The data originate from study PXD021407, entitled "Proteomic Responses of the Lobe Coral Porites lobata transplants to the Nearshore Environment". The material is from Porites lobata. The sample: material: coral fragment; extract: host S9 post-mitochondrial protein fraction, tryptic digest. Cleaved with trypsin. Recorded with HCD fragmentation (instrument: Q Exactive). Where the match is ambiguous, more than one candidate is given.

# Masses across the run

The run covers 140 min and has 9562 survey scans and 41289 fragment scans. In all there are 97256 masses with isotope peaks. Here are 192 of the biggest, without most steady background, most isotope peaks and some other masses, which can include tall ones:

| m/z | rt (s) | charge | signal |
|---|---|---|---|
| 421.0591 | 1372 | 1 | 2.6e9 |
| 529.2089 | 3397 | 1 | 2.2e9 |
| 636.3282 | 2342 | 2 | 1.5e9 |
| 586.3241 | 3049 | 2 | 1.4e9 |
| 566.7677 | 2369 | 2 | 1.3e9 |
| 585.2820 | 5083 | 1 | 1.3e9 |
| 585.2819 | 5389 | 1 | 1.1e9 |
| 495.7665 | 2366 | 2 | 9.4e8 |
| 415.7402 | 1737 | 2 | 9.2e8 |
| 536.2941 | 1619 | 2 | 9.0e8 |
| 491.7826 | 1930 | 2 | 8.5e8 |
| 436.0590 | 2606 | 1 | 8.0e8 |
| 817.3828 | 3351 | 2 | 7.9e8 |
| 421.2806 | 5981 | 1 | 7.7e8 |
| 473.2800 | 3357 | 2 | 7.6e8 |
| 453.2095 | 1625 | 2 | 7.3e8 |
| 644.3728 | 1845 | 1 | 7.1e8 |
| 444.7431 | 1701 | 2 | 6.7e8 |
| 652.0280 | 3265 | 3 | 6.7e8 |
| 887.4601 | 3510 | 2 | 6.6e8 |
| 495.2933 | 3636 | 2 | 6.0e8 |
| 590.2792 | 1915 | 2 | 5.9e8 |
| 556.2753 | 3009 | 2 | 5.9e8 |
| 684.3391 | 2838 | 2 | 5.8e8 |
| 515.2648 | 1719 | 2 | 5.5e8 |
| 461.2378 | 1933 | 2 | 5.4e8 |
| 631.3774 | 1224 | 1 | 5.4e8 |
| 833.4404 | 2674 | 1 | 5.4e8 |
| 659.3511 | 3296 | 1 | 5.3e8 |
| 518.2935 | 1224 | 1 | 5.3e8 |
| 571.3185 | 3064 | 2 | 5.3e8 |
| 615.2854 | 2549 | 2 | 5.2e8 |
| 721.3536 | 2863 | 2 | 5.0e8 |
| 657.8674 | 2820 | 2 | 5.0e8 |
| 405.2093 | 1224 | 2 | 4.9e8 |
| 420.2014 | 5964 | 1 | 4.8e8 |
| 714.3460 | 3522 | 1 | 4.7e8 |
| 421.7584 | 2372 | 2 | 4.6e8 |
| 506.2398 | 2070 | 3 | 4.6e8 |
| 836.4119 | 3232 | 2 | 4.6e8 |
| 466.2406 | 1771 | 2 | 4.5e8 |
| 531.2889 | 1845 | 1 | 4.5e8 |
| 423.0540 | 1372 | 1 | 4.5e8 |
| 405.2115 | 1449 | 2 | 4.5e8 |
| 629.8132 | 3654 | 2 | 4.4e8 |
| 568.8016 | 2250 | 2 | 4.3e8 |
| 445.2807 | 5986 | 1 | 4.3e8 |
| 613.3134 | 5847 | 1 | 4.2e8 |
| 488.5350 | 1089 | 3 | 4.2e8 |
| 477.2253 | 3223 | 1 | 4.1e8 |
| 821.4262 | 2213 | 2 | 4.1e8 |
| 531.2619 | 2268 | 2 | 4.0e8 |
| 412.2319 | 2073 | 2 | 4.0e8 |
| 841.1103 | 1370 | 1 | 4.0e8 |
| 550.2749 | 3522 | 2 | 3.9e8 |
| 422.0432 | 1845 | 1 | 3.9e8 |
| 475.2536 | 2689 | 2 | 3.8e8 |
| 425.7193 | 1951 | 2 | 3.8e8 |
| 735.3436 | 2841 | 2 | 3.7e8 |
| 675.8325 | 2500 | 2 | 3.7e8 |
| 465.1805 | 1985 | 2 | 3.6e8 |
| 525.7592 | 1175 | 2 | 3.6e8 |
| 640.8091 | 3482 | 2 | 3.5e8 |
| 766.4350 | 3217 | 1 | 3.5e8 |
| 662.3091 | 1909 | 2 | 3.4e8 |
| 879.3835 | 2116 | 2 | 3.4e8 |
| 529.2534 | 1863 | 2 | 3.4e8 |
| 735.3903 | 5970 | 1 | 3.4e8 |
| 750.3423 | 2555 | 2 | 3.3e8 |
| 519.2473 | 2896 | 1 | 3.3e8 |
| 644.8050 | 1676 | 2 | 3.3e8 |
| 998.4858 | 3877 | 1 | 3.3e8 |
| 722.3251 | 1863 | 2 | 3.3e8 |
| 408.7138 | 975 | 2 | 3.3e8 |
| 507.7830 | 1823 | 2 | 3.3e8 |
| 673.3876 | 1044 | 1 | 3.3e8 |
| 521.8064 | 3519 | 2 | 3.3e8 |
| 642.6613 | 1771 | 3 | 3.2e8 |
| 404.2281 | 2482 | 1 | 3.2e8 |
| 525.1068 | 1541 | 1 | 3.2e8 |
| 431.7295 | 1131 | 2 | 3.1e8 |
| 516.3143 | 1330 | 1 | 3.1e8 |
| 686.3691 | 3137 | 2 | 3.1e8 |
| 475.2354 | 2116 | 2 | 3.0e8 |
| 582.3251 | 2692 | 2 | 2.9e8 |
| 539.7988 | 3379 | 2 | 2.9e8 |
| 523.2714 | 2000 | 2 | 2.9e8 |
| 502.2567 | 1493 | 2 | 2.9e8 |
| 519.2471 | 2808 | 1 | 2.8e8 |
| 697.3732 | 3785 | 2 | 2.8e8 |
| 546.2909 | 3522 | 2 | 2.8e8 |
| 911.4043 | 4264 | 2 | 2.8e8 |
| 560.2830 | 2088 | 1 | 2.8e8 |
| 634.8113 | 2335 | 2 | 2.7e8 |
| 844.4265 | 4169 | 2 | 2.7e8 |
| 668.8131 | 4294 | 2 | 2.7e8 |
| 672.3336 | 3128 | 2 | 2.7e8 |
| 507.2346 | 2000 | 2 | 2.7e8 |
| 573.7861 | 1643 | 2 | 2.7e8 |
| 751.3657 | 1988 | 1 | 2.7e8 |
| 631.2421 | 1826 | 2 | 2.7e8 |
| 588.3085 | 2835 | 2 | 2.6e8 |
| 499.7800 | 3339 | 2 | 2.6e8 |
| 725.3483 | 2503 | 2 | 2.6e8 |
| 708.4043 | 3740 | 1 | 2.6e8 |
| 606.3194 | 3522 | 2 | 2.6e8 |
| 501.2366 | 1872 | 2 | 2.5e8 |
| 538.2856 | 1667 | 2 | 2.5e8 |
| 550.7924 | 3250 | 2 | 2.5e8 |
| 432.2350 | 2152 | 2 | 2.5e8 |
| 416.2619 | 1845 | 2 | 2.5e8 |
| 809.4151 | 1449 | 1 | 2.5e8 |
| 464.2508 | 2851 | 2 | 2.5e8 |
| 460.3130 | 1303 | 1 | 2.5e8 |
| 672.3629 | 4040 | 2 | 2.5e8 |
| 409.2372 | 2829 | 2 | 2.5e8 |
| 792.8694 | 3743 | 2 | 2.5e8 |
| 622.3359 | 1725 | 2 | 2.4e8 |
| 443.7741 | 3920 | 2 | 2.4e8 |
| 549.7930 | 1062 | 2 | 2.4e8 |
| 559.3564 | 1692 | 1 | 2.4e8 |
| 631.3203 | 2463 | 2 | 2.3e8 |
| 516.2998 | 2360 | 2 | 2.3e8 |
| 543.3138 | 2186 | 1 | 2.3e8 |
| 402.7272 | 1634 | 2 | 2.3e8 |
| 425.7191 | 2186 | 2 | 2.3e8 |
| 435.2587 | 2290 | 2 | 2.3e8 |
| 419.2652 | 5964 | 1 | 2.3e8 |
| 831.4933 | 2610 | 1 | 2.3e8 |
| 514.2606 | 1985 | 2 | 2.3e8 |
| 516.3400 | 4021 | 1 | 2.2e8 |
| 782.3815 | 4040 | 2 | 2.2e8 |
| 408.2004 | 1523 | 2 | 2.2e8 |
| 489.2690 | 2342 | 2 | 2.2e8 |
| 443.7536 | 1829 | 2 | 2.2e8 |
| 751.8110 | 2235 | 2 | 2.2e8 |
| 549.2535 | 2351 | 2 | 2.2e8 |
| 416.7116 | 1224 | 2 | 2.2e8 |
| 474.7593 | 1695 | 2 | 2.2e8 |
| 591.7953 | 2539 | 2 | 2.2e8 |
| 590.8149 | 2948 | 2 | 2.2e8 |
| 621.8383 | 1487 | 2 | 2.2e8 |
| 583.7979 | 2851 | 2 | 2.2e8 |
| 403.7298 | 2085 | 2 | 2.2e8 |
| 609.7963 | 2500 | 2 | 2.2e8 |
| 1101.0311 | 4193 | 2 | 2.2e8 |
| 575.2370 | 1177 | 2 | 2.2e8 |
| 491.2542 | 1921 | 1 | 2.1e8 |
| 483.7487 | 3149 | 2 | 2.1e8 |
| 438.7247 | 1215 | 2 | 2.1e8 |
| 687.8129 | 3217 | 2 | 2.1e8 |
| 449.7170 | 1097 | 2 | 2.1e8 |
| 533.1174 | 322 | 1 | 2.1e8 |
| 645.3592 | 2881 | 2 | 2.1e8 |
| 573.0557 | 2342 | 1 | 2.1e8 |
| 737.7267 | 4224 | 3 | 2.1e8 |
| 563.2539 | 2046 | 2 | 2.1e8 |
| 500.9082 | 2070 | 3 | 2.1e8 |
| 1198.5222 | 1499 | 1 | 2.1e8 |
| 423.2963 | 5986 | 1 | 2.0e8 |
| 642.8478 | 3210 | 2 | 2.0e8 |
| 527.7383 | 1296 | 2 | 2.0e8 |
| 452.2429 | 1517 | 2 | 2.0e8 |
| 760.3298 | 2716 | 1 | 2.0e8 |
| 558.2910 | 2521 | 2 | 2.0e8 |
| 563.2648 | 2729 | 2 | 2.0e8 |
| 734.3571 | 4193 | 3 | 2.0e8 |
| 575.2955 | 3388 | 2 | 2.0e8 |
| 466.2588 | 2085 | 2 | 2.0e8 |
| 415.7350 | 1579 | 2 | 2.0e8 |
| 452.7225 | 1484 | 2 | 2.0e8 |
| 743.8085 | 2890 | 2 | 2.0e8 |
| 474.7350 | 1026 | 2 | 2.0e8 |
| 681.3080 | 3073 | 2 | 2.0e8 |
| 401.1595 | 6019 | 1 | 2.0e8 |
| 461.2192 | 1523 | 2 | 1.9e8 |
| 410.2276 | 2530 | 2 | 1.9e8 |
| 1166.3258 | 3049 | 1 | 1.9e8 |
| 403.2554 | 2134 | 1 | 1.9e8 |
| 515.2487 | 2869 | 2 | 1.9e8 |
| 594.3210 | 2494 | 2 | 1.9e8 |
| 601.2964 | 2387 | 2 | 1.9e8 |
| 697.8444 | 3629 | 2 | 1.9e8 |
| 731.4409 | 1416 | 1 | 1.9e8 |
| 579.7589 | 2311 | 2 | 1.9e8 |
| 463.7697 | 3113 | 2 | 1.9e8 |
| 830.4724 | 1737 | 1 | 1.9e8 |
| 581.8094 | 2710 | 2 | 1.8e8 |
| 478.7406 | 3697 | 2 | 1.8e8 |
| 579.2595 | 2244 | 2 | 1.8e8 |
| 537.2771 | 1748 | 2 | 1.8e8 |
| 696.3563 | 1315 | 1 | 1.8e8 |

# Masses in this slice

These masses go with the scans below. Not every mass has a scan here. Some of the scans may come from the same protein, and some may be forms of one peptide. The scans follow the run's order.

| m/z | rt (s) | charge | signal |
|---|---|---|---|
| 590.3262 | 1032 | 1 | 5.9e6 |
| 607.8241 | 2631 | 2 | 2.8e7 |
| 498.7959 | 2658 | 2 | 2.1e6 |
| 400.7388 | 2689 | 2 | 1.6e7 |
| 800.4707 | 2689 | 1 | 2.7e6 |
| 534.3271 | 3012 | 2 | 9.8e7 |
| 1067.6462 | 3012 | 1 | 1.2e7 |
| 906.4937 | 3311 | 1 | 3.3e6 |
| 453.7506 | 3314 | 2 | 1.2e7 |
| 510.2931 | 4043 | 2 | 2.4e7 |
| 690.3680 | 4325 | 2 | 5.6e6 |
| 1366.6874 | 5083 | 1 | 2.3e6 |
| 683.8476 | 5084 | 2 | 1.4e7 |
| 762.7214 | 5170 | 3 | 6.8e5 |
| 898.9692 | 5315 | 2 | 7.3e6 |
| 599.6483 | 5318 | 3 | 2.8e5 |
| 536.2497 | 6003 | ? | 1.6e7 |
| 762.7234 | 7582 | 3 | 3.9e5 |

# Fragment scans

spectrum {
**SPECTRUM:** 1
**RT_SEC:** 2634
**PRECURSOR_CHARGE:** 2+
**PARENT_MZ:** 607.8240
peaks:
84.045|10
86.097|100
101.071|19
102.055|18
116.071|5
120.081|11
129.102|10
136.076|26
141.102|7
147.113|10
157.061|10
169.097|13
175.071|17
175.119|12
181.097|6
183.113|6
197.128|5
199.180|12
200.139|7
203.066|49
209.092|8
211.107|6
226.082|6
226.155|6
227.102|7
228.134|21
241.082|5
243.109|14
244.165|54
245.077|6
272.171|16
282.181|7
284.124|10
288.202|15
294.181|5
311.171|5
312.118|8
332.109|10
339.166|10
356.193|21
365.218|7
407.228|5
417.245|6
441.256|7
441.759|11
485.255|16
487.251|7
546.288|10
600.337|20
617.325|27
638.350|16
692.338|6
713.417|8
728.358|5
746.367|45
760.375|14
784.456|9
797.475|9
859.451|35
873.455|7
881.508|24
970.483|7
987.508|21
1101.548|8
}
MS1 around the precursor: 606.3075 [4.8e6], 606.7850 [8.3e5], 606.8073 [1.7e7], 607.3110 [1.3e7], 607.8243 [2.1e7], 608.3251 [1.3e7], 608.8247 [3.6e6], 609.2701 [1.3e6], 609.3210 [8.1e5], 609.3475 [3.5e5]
Candidates, best first:
1) INQLEAEELR (0.99)
Fragment ions: 175.119 y1, 288.202 y2, 417.245 y3, 546.288 y4, 617.325 y5, 746.367 y6, 859.451 y7, 987.508 y8, 1101.548 y9, 228.134 b2, 356.193 b3, 728.358 y6-H2O, 970.483 y8-NH3, 485.255 y8-H2O 2+, 211.107 b2-NH3, 339.166 b3-NH3, 200.139 a2, 243.109 int(NQ), 84.045 immonium E-H2O, 86.097 immonium L/I, 101.071 immonium Q, 102.055 immonium E

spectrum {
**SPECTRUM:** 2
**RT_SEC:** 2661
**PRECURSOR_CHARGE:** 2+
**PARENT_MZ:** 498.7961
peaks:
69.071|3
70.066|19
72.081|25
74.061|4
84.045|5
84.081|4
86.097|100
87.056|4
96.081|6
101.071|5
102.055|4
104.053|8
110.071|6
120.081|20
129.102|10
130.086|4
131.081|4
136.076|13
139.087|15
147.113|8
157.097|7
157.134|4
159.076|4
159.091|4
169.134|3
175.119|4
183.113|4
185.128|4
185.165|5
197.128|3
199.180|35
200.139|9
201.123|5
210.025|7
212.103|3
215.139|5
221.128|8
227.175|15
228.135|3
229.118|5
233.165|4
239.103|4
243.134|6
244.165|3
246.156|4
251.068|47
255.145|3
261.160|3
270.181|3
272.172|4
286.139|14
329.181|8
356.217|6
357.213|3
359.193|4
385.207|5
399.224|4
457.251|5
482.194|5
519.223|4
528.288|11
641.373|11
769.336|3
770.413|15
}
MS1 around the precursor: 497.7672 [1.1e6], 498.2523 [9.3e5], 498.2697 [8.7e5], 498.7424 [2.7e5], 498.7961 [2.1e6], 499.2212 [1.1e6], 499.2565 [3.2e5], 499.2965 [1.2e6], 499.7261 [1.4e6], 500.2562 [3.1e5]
Candidates, best first:
1) ILELAANPR (0.99)
Fragment ions: 175.119 y1, 272.172 y2, 457.251 y4, 528.288 y5, 641.373 y6, 770.413 y7, 227.175 b2, 356.217 b3, 255.145 y2-NH3, 199.180 a2, 385.207 int(ELAA), 70.066 immonium P, 84.045 immonium E-H2O, 86.097 immonium L/I, 87.056 immonium N, 102.055 immonium E

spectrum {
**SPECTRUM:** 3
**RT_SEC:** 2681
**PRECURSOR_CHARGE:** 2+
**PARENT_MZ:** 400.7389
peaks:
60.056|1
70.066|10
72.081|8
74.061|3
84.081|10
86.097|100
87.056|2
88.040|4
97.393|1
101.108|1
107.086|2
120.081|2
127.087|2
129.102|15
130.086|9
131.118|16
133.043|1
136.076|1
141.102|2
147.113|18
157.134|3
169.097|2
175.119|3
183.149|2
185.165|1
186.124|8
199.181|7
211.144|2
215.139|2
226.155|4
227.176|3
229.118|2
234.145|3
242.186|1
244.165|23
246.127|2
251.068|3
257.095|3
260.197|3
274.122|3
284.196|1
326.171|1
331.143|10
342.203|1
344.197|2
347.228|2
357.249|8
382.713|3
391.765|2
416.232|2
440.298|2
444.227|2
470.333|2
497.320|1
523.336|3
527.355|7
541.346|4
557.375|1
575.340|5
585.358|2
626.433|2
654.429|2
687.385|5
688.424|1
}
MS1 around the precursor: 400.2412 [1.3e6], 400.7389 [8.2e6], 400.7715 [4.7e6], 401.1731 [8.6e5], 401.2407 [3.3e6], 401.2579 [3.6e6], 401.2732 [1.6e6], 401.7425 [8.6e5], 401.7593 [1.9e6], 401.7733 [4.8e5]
Candidates, best first:
1) LC(cam)GLLPK (0.90)
Fragment ions: 147.113 y1, 244.165 y2, 357.249 y3, 470.333 y4, 527.355 y5, 687.385 y6, 344.197 y6 2+, 274.122 b2, 331.143 b3, 444.227 b4, 129.102 y1-H2O, 130.086 y1-NH3, 226.155 y2-H2O, 246.127 a2, 416.232 a4, 183.149 int(LP-CO), 199.181 int(LL-CO), 211.144 int(LP), 227.176 int(LL), 284.196 int(GLL), 70.066 immonium P, 84.081 immonium K-NH3, 86.097 immonium L/I, 101.108 immonium K, 133.043 immonium C(cam)

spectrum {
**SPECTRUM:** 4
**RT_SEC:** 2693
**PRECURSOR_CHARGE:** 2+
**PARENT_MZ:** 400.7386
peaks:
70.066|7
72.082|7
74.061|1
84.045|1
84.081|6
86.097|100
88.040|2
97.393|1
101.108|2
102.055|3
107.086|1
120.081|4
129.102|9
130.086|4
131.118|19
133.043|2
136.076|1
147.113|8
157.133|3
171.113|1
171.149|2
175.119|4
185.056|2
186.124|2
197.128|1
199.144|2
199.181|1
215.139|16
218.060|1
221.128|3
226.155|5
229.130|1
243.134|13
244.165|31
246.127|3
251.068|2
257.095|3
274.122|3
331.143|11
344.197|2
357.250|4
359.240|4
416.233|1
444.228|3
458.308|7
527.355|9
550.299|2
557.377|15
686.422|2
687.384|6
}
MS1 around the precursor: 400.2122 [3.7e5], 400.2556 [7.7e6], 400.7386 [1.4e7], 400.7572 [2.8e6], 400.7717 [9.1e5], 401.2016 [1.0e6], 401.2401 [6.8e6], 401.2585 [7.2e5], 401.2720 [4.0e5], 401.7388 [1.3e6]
The same precursor as scan 3 and at about the same time. The peaks in common include that scan's b3, b4, y1, y2, y3, y5, y6 and y6 2+.
Candidates, best first:
1) LC(cam)GLLPK (0.99)
Fragment ions: 147.113 y1, 244.165 y2, 357.250 y3, 527.355 y5, 687.384 y6, 344.197 y6 2+, 274.122 b2, 331.143 b3, 444.228 b4, 129.102 y1-H2O, 130.086 y1-NH3, 226.155 y2-H2O, 246.127 a2, 416.233 a4, 171.113 int(GL), 218.060 int(C(cam)G), 70.066 immonium P, 84.081 immonium K-NH3, 86.097 immonium L/I, 101.108 immonium K, 133.043 immonium C(cam)

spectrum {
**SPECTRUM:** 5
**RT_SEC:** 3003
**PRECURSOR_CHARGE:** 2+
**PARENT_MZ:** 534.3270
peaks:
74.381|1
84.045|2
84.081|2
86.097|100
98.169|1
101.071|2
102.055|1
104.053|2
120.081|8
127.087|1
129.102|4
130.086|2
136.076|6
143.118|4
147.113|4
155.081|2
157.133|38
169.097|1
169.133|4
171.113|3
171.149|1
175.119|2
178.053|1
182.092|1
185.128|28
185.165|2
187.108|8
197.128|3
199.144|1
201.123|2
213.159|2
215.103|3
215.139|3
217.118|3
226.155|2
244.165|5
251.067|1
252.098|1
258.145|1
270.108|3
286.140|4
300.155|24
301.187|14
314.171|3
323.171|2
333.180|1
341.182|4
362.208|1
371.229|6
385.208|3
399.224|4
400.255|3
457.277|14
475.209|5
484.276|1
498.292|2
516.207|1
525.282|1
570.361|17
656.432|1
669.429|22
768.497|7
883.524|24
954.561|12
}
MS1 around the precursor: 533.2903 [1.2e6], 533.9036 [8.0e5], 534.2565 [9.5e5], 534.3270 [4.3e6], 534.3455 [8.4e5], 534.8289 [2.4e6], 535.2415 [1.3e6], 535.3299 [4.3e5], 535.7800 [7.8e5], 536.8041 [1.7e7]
Candidates, best first:
1) IADVVIGVGPK (0.99)
Fragment ions: 147.113 y1, 244.165 y2, 301.187 y3, 400.255 y4, 457.277 y5, 570.361 y6, 669.429 y7, 768.497 y8, 883.524 y9, 954.561 y10, 185.128 b2, 300.155 b3, 399.224 b4, 498.292 b5, 129.102 y1-H2O, 130.086 y1-NH3, 226.155 y2-H2O, 157.133 a2, 371.229 a4, 127.087 int(GP-CO), 143.118 int(IG-CO), 155.081 int(GP), 171.113 int(IG), 171.149 int(VV-CO), 185.165 int(VI-CO), 187.108 int(DV-CO), 199.144 int(VV), 213.159 int(VI), 215.103 int(DV), 286.140 int(ADV), 314.171 int(DVV), 385.208 int(ADVV), 84.081 immonium K-NH3, 86.097 immonium L/I

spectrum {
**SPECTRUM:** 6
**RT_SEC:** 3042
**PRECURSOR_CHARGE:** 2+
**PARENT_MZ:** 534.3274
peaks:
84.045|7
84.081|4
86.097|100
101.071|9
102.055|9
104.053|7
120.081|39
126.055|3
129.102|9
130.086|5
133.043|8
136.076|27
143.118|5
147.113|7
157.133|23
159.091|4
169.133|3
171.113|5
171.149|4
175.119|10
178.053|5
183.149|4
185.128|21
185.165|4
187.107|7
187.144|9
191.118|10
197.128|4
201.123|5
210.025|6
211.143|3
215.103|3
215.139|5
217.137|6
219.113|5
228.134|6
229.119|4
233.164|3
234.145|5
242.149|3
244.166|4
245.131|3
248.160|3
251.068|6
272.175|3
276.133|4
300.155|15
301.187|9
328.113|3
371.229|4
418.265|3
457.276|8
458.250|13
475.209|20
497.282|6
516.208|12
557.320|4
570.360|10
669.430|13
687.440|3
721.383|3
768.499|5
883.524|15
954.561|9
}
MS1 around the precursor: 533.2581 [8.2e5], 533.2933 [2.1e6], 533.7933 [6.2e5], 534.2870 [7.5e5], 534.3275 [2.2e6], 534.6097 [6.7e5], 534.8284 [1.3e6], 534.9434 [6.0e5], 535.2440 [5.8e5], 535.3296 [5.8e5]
The same precursor as scan 5. Shared peaks include that scan's y2, y3, y5, y6, y7, y8, y9 and y10.
Candidates, best first:
1) IADVVIGVGPK (0.99)
Fragment ions: 147.113 y1, 244.166 y2, 301.187 y3, 457.276 y5, 570.360 y6, 669.430 y7, 768.499 y8, 883.524 y9, 954.561 y10, 185.128 b2, 300.155 b3, 129.102 y1-H2O, 130.086 y1-NH3, 157.133 a2, 143.118 int(IG-CO), 171.113 int(IG), 187.107 int(DV-CO), 215.103 int(DV), 84.081 immonium K-NH3, 86.097 immonium L/I

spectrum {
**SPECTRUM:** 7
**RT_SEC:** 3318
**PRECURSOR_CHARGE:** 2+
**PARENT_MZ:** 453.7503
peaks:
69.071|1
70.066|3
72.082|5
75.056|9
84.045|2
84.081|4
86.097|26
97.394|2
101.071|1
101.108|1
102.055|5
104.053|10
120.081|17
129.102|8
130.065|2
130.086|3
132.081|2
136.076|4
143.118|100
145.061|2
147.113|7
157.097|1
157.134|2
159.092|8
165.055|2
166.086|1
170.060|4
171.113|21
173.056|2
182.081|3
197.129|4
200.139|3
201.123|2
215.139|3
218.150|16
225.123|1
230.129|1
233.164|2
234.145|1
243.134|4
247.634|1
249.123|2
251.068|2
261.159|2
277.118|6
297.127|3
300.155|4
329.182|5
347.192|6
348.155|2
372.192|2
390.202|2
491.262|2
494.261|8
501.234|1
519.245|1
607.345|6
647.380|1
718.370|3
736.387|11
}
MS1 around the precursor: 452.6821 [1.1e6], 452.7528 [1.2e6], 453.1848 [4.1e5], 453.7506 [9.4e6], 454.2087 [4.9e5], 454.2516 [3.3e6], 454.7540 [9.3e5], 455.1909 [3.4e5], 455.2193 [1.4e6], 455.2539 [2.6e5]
Candidates, best first:
1) GIELFEAK (0.99)
Fragment ions: 147.113 y1, 218.150 y2, 347.192 y3, 494.261 y4, 247.634 y4 2+, 607.345 y5, 736.387 y6, 171.113 b2, 300.155 b3, 129.102 y1-H2O, 130.086 y1-NH3, 200.139 y2-H2O, 201.123 y2-NH3, 329.182 y3-H2O, 718.370 y6-H2O, 143.118 a2, 215.139 int(IE-CO), 225.123 int(IE-H2O), 233.164 int(LF-CO), 243.134 int(IE), 249.123 int(FE-CO), 261.159 int(LF), 277.118 int(FE), 348.155 int(FEA), 372.192 int(ELF-H2O), 390.202 int(ELF), 519.245 int(ELFE), 84.045 immonium E-H2O, 84.081 immonium K-NH3, 86.097 immonium L/I, 101.108 immonium K, 102.055 immonium E, 120.081 immonium F

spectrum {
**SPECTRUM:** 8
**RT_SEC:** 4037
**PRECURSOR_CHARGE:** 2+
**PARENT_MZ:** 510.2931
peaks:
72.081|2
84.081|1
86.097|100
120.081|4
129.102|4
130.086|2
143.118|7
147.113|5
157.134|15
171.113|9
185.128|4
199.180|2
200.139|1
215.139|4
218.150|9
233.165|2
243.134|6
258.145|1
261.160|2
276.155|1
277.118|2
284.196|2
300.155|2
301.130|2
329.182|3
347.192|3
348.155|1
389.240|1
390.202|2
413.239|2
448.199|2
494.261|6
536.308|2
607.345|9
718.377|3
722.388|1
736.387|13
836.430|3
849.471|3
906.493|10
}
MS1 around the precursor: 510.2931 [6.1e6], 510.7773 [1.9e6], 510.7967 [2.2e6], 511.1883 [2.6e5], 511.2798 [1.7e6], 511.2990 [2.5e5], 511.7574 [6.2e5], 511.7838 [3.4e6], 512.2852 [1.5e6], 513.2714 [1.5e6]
Compared with scan 7, the neutral mass is about 113.09 Da heavier. Shared peaks include scan 7's y1, y2, y3, y4, y5 and y6. Moved by the same mass: that scan's b2 to 284.196 (b3 here), b3 to 413.239 (b4 here).
Candidates, best first:
1) LGIELFEAK (0.99)
Fragment ions: 147.113 y1, 218.150 y2, 347.192 y3, 494.261 y4, 607.345 y5, 736.387 y6, 849.471 y7, 906.493 y8, 171.113 b2, 284.196 b3, 413.239 b4, 129.102 y1-H2O, 130.086 y1-NH3, 200.139 y2-H2O, 329.182 y3-H2O, 718.377 y6-H2O, 143.118 a2, 215.139 int(IE-CO), 233.165 int(LF-CO), 243.134 int(IE), 261.160 int(LF), 277.118 int(FE), 300.155 int(GIE), 348.155 int(FEA), 390.202 int(ELF), 84.081 immonium K-NH3, 86.097 immonium L/I, 120.081 immonium F

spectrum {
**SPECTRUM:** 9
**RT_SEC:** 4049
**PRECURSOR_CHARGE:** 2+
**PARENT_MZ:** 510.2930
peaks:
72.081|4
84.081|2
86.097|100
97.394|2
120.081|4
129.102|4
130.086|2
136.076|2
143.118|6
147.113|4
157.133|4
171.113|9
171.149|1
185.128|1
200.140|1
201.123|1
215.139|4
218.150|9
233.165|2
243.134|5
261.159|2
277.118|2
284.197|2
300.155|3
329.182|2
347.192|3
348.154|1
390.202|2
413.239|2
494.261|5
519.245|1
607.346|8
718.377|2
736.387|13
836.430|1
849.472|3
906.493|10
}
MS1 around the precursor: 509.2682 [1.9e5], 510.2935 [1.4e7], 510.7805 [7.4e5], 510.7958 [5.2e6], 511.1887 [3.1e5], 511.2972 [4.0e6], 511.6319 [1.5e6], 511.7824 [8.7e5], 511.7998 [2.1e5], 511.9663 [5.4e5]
The same precursor as scan 8 and at about the same time. Shared peaks include scan 8's y1, y2, y3, y4, y5, y6, y7 and y8.
Candidates, best first:
1) LGIELFEAK (0.99)
Fragment ions: 147.113 y1, 218.150 y2, 347.192 y3, 494.261 y4, 607.346 y5, 736.387 y6, 849.472 y7, 906.493 y8, 171.113 b2, 284.197 b3, 413.239 b4, 129.102 y1-H2O, 130.086 y1-NH3, 200.140 y2-H2O, 201.123 y2-NH3, 329.182 y3-H2O, 718.377 y6-H2O, 143.118 a2, 215.139 int(IE-CO), 233.165 int(LF-CO), 243.134 int(IE), 261.159 int(LF), 277.118 int(FE), 300.155 int(GIE), 348.154 int(FEA), 390.202 int(ELF), 519.245 int(ELFE), 84.081 immonium K-NH3, 86.097 immonium L/I, 120.081 immonium F

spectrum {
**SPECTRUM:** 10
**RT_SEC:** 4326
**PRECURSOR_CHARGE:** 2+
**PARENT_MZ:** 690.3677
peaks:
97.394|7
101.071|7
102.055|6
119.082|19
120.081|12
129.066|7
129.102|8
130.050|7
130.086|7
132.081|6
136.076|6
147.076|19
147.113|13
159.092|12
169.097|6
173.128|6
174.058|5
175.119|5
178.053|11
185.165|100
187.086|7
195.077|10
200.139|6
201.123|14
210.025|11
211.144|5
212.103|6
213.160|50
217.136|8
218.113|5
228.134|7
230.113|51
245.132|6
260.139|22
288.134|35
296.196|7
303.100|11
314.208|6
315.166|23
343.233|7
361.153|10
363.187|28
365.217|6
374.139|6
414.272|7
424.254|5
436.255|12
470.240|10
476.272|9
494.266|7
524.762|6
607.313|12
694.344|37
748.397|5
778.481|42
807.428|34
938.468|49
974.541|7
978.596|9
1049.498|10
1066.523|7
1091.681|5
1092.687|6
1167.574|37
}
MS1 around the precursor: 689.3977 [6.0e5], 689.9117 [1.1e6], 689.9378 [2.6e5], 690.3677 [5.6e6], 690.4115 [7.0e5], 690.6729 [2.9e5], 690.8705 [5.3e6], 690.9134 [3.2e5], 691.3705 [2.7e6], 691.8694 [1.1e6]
Candidates, best first:
1) LVTQMLSMISEK (0.99)
Fragment ions: 147.113 y1, 363.187 y3, 476.272 y4, 607.313 y5, 694.344 y6, 807.428 y7, 938.468 y8, 1066.523 y9, 1167.574 y10, 213.160 b2, 314.208 b3, 129.102 y1-H2O, 130.086 y1-NH3, 1049.498 y9-NH3, 524.762 y9-H2O 2+, 296.196 b3-H2O, 424.254 b4-H2O, 185.165 a2, 173.128 int(VT-CO), 201.123 int(VT), 212.103 int(TQ-H2O), 217.136 int(ML-CO), 230.113 int(TQ), 245.132 int(ML), 361.153 int(TQM), 101.071 immonium Q, 102.055 immonium E
Likely also present: TWLSLPPAVAPVK (2+, m/z 689.91): 288.134 b2, 343.233 y3, 414.272 y4, 778.481 y8, 978.596 y10, 1091.681 y11

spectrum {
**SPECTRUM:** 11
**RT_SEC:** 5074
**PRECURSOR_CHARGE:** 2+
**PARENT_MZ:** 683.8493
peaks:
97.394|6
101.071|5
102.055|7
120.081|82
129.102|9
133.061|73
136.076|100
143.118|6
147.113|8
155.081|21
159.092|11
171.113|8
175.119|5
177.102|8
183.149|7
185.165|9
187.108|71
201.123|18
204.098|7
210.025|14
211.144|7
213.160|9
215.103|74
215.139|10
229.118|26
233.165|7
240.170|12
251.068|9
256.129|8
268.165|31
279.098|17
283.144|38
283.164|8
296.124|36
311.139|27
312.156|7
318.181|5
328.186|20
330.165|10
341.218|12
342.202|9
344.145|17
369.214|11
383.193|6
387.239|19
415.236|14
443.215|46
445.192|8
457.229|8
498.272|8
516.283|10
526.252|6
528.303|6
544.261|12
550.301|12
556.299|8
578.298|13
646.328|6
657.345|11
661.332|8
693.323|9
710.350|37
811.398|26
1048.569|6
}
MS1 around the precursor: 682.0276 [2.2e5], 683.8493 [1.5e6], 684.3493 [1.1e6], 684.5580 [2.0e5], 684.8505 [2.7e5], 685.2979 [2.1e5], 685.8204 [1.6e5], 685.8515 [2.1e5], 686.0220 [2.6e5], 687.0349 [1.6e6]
Candidates, best first:
1) DVIDLTPGIFYN (0.99)
Fragment ions: 133.061 y1, 296.124 y2, 710.350 y6, 811.398 y7, 215.103 b2, 328.186 b3, 443.215 b4, 556.299 b5, 657.345 b6, 279.098 y2-NH3, 693.323 y6-NH3, 187.108 a2, 528.303 a5, 143.118 int(GI-CO), 155.081 int(PG), 171.113 int(GI), 185.165 int(VI-CO), 201.123 int(ID-CO), 213.160 int(VI), 215.139 int(LT), 229.118 int(ID), 256.129 int(TPG), 268.165 int(PGI), 283.144 int(FY-CO), 311.139 int(FY), 312.156 int(DLT-H2O), 318.181 int(GIF), 330.165 int(DLT), 342.202 int(IDL), 369.214 int(LTPG), 415.236 int(PGIF), 578.298 int(PGIFY), 120.081 immonium F, 136.076 immonium Y

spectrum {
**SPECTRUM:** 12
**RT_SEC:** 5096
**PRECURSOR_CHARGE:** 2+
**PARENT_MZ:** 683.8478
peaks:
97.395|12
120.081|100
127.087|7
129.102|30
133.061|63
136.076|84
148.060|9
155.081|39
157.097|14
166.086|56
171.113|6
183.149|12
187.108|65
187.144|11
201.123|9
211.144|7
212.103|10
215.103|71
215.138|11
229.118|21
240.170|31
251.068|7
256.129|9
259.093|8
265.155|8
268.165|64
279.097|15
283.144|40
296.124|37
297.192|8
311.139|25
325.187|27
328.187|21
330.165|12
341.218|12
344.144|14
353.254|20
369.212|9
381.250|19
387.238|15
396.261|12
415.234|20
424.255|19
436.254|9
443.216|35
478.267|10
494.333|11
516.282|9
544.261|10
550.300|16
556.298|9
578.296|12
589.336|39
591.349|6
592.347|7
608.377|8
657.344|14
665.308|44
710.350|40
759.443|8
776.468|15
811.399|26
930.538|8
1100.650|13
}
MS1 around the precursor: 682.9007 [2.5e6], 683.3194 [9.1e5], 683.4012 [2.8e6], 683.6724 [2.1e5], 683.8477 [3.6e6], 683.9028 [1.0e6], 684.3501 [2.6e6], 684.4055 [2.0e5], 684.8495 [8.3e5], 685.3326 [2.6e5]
Same precursor as scan 11 and at about the same time. Recurring here: that scan's b3, b4, b5, b6, y1, y2, y6 and y7.
Candidates, best first:
1) DVIDLTPGIFYN (0.99)
Fragment ions: 133.061 y1, 296.124 y2, 710.350 y6, 811.399 y7, 215.103 b2, 328.187 b3, 443.216 b4, 556.298 b5, 657.344 b6, 279.097 y2-NH3, 187.108 a2, 127.087 int(PG-CO), 155.081 int(PG), 171.113 int(GI), 187.144 int(LT-CO), 201.123 int(ID-CO), 215.138 int(LT), 229.118 int(ID), 256.129 int(TPG), 268.165 int(PGI), 283.144 int(FY-CO), 311.139 int(FY), 330.165 int(DLT), 369.212 int(LTPG), 415.234 int(PGIF), 578.296 int(PGIFY), 120.081 immonium F, 136.076 immonium Y

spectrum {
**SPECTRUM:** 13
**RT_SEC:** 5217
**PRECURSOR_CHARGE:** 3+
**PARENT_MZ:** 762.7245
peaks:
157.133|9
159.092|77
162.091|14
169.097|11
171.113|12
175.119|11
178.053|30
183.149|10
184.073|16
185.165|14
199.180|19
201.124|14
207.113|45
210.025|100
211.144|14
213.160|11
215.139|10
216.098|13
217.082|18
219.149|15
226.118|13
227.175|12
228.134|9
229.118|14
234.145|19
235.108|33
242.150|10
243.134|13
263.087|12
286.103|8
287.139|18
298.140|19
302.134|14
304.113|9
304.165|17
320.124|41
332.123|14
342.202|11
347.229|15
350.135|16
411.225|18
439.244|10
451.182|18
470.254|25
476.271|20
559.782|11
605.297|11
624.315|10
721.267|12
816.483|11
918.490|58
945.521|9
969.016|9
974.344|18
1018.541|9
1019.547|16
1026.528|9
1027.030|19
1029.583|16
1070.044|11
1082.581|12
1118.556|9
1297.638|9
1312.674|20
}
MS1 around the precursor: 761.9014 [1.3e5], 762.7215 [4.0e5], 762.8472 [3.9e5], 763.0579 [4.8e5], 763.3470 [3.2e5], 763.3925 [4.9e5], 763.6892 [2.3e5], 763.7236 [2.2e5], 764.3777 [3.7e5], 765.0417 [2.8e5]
Candidates, best first:
1) FSDTPAELITEHEVQIELSK (0.99)
Fragment ions: 234.145 y2, 347.229 y3, 476.271 y4, 816.483 y7, 945.521 y8, 1082.581 y9, 1312.674 y11, 918.490 y16 2+, 969.016 y17 2+, 1026.528 y18 2+, 1070.044 y19 2+, 235.108 b2, 350.135 b3, 451.182 b4, 332.123 b3-H2O, 207.113 a2, 286.103 int(SDT-H2O), 298.140 int(PAE), 304.113 int(SDT), 411.225 int(PAEL), 1027.030 y18 2+ isotope

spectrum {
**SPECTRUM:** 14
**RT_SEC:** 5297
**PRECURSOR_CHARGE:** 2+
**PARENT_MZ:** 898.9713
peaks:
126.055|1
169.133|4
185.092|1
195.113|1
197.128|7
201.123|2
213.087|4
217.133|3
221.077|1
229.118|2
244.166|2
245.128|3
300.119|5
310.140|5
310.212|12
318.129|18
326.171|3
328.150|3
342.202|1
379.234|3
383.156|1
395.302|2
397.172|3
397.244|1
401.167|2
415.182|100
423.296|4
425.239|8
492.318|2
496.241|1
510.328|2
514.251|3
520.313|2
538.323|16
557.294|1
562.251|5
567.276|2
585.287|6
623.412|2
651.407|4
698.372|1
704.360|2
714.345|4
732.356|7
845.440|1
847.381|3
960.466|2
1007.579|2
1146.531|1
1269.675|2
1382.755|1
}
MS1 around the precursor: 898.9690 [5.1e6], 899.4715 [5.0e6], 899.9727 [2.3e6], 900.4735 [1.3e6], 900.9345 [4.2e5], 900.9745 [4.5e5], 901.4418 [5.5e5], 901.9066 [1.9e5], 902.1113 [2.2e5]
Candidates, best first:
1) DIPVLLPSDTLAFPPDS (0.99)
Fragment ions: 221.077 y2, 318.129 y3, 415.182 y4, 562.251 y5, 1146.531 y11, 229.118 b2, 326.171 b3, 425.239 b4, 538.323 b5, 651.407 b6, 1382.755 b13, 300.119 y3-H2O, 397.172 y4-H2O, 520.313 b5-H2O, 201.123 a2, 397.244 a4, 510.328 a5, 623.412 a6, 169.133 int(PV-CO), 185.092 int(PS), 195.113 int(PP), 197.128 int(PV), 213.087 int(PD), 217.133 int(FP-CO), 245.128 int(FP), 310.140 int(PPD), 310.212 int(IPV), 401.167 int(PSDT), 423.296 int(IPVL), 514.251 int(PSDTL), 585.287 int(PSDTLA)

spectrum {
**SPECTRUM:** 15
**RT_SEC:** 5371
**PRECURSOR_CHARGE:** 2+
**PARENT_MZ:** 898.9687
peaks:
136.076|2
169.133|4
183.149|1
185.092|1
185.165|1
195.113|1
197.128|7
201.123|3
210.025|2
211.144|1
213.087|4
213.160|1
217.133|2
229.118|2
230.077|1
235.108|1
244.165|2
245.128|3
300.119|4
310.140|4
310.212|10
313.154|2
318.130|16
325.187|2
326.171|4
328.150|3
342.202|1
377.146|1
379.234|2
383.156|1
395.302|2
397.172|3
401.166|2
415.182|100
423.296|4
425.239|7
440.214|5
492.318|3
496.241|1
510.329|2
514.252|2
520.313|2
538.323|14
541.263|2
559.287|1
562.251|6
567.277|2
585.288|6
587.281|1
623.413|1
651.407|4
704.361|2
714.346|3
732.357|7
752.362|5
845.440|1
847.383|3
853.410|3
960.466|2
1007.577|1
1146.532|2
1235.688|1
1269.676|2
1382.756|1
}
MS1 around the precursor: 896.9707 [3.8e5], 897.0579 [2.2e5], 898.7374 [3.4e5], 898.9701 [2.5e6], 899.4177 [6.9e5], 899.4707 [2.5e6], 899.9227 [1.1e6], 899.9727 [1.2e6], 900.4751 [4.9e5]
Same precursor as scan 14. Shared peaks include scan 14's b4, b5, b6, b13, y3, y4, y5 and y11.
Candidates, best first:
1) DIPVLLPSDTLAFPPDS (0.99)
Fragment ions: 318.130 y3, 415.182 y4, 562.251 y5, 1146.532 y11, 229.118 b2, 326.171 b3, 425.239 b4, 538.323 b5, 651.407 b6, 1235.688 b12, 1382.756 b13, 300.119 y3-H2O, 397.172 y4-H2O, 520.313 b5-H2O, 201.123 a2, 510.329 a5, 623.413 a6, 169.133 int(PV-CO), 183.149 int(IP-CO), 185.092 int(PS), 185.165 int(VL-CO), 195.113 int(PP), 197.128 int(PV), 211.144 int(IP), 213.087 int(PD), 213.160 int(VL), 217.133 int(FP-CO), 245.128 int(FP), 310.140 int(PPD), 310.212 int(IPV), 401.166 int(PSDT), 423.296 int(IPVL), 514.252 int(PSDTL), 585.288 int(PSDTLA)

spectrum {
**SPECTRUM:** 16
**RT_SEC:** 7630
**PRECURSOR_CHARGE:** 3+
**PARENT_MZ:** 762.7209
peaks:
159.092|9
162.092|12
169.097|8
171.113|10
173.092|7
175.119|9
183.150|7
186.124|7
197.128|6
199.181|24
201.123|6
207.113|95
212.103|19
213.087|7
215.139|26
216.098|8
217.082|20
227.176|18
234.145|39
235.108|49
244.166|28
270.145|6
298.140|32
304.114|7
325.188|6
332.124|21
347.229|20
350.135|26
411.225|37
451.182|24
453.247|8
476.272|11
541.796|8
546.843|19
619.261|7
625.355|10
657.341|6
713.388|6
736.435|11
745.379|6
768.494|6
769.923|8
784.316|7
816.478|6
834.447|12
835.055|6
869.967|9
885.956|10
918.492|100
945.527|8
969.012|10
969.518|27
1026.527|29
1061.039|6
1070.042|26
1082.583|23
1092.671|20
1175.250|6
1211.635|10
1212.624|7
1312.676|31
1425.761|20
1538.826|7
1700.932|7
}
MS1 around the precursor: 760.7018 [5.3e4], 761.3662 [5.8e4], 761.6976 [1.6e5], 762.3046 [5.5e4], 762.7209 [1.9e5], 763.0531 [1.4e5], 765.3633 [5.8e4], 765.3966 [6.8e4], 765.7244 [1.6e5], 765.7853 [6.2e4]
The same precursor as scan 13, but 40 min later. Shared peaks include scan 13's y7, y8, y9, y11, y16 2+, y17 2+, y18 2+ and y19 2+.
Candidates, best first:
1) FSDTPAELITEHEVQIELSK (0.99)
Fragment ions: 234.145 y2, 347.229 y3, 476.272 y4, 816.478 y7, 945.527 y8, 1082.583 y9, 541.796 y9 2+, 1211.635 y10, 1312.676 y11, 1425.761 y12, 713.388 y12 2+, 769.923 y13 2+, 834.447 y14 2+, 869.967 y15 2+, 918.492 y16 2+, 969.012 y17 2+, 1026.527 y18 2+, 1070.042 y19 2+, 235.108 b2, 350.135 b3, 451.182 b4, 1061.039 y19-H2O 2+, 332.124 b3-H2O, 207.113 a2, 169.097 int(PA), 197.128 int(IT-H2O), 199.181 int(LI-CO), 201.123 int(LS), 215.139 int(IT), 217.082 int(DT), 227.176 int(LI), 270.145 int(TPA), 298.140 int(PAE), 304.114 int(SDT), 411.225 int(PAEL), 625.355 int(PAELIT)

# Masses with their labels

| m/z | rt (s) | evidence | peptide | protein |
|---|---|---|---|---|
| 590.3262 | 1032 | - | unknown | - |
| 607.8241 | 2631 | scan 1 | INQLEAEELR | a variant or close relative of Glycosyltransferase (A0ABN8QT91) |
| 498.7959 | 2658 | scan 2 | ILELAANPR | Glycosyltransferase (A0ABN8QT91) |
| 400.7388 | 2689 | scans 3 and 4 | LC(cam)GLLPK | Glycosyltransferase (A0ABN8QT91) |
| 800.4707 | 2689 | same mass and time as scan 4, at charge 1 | LC(cam)GLLPK | Glycosyltransferase (A0ABN8QT91) |
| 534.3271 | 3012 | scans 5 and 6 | IADVVIGVGPK | Glycosyltransferase (A0ABN8QT91) |
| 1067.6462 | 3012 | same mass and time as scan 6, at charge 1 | IADVVIGVGPK | Glycosyltransferase (A0ABN8QT91) |
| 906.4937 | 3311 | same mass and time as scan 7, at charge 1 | GIELFEAK | Glycosyltransferase (A0ABN8QT91) |
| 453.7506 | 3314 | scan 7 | GIELFEAK | Glycosyltransferase (A0ABN8QT91) |
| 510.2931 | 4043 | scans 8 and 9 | LGIELFEAK | Glycosyltransferase (A0ABN8QT91) |
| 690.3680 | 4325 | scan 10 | LVTQMLSMISEK | a variant or close relative of Glycosyltransferase (A0ABN8QT91) |
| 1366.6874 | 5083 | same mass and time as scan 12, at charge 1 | DVIDLTPGIFYN | Glycosyltransferase (A0ABN8QT91) |
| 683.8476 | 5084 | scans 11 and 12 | DVIDLTPGIFYN | Glycosyltransferase (A0ABN8QT91) |
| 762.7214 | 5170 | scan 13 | FSDTPAELITEHEVQIELSK | Glycosyltransferase (A0ABN8QT91) |
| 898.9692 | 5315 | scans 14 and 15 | DIPVLLPSDTLAFPPDS | Glycosyltransferase (A0ABN8QT91) |
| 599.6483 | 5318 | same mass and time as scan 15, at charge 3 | DIPVLLPSDTLAFPPDS | Glycosyltransferase (A0ABN8QT91) |
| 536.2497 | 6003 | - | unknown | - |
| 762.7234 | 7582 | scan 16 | FSDTPAELITEHEVQIELSK | Glycosyltransferase (A0ABN8QT91) |

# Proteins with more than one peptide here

- Scans 1, 2, 3, 4, 5, 6, 7, 8, 9, 10, 11, 12, 13, 14, 15 and 16: 10 peptides of Glycosyltransferase (PLOB_00009608, A0ABN8QT91) or of its close relatives.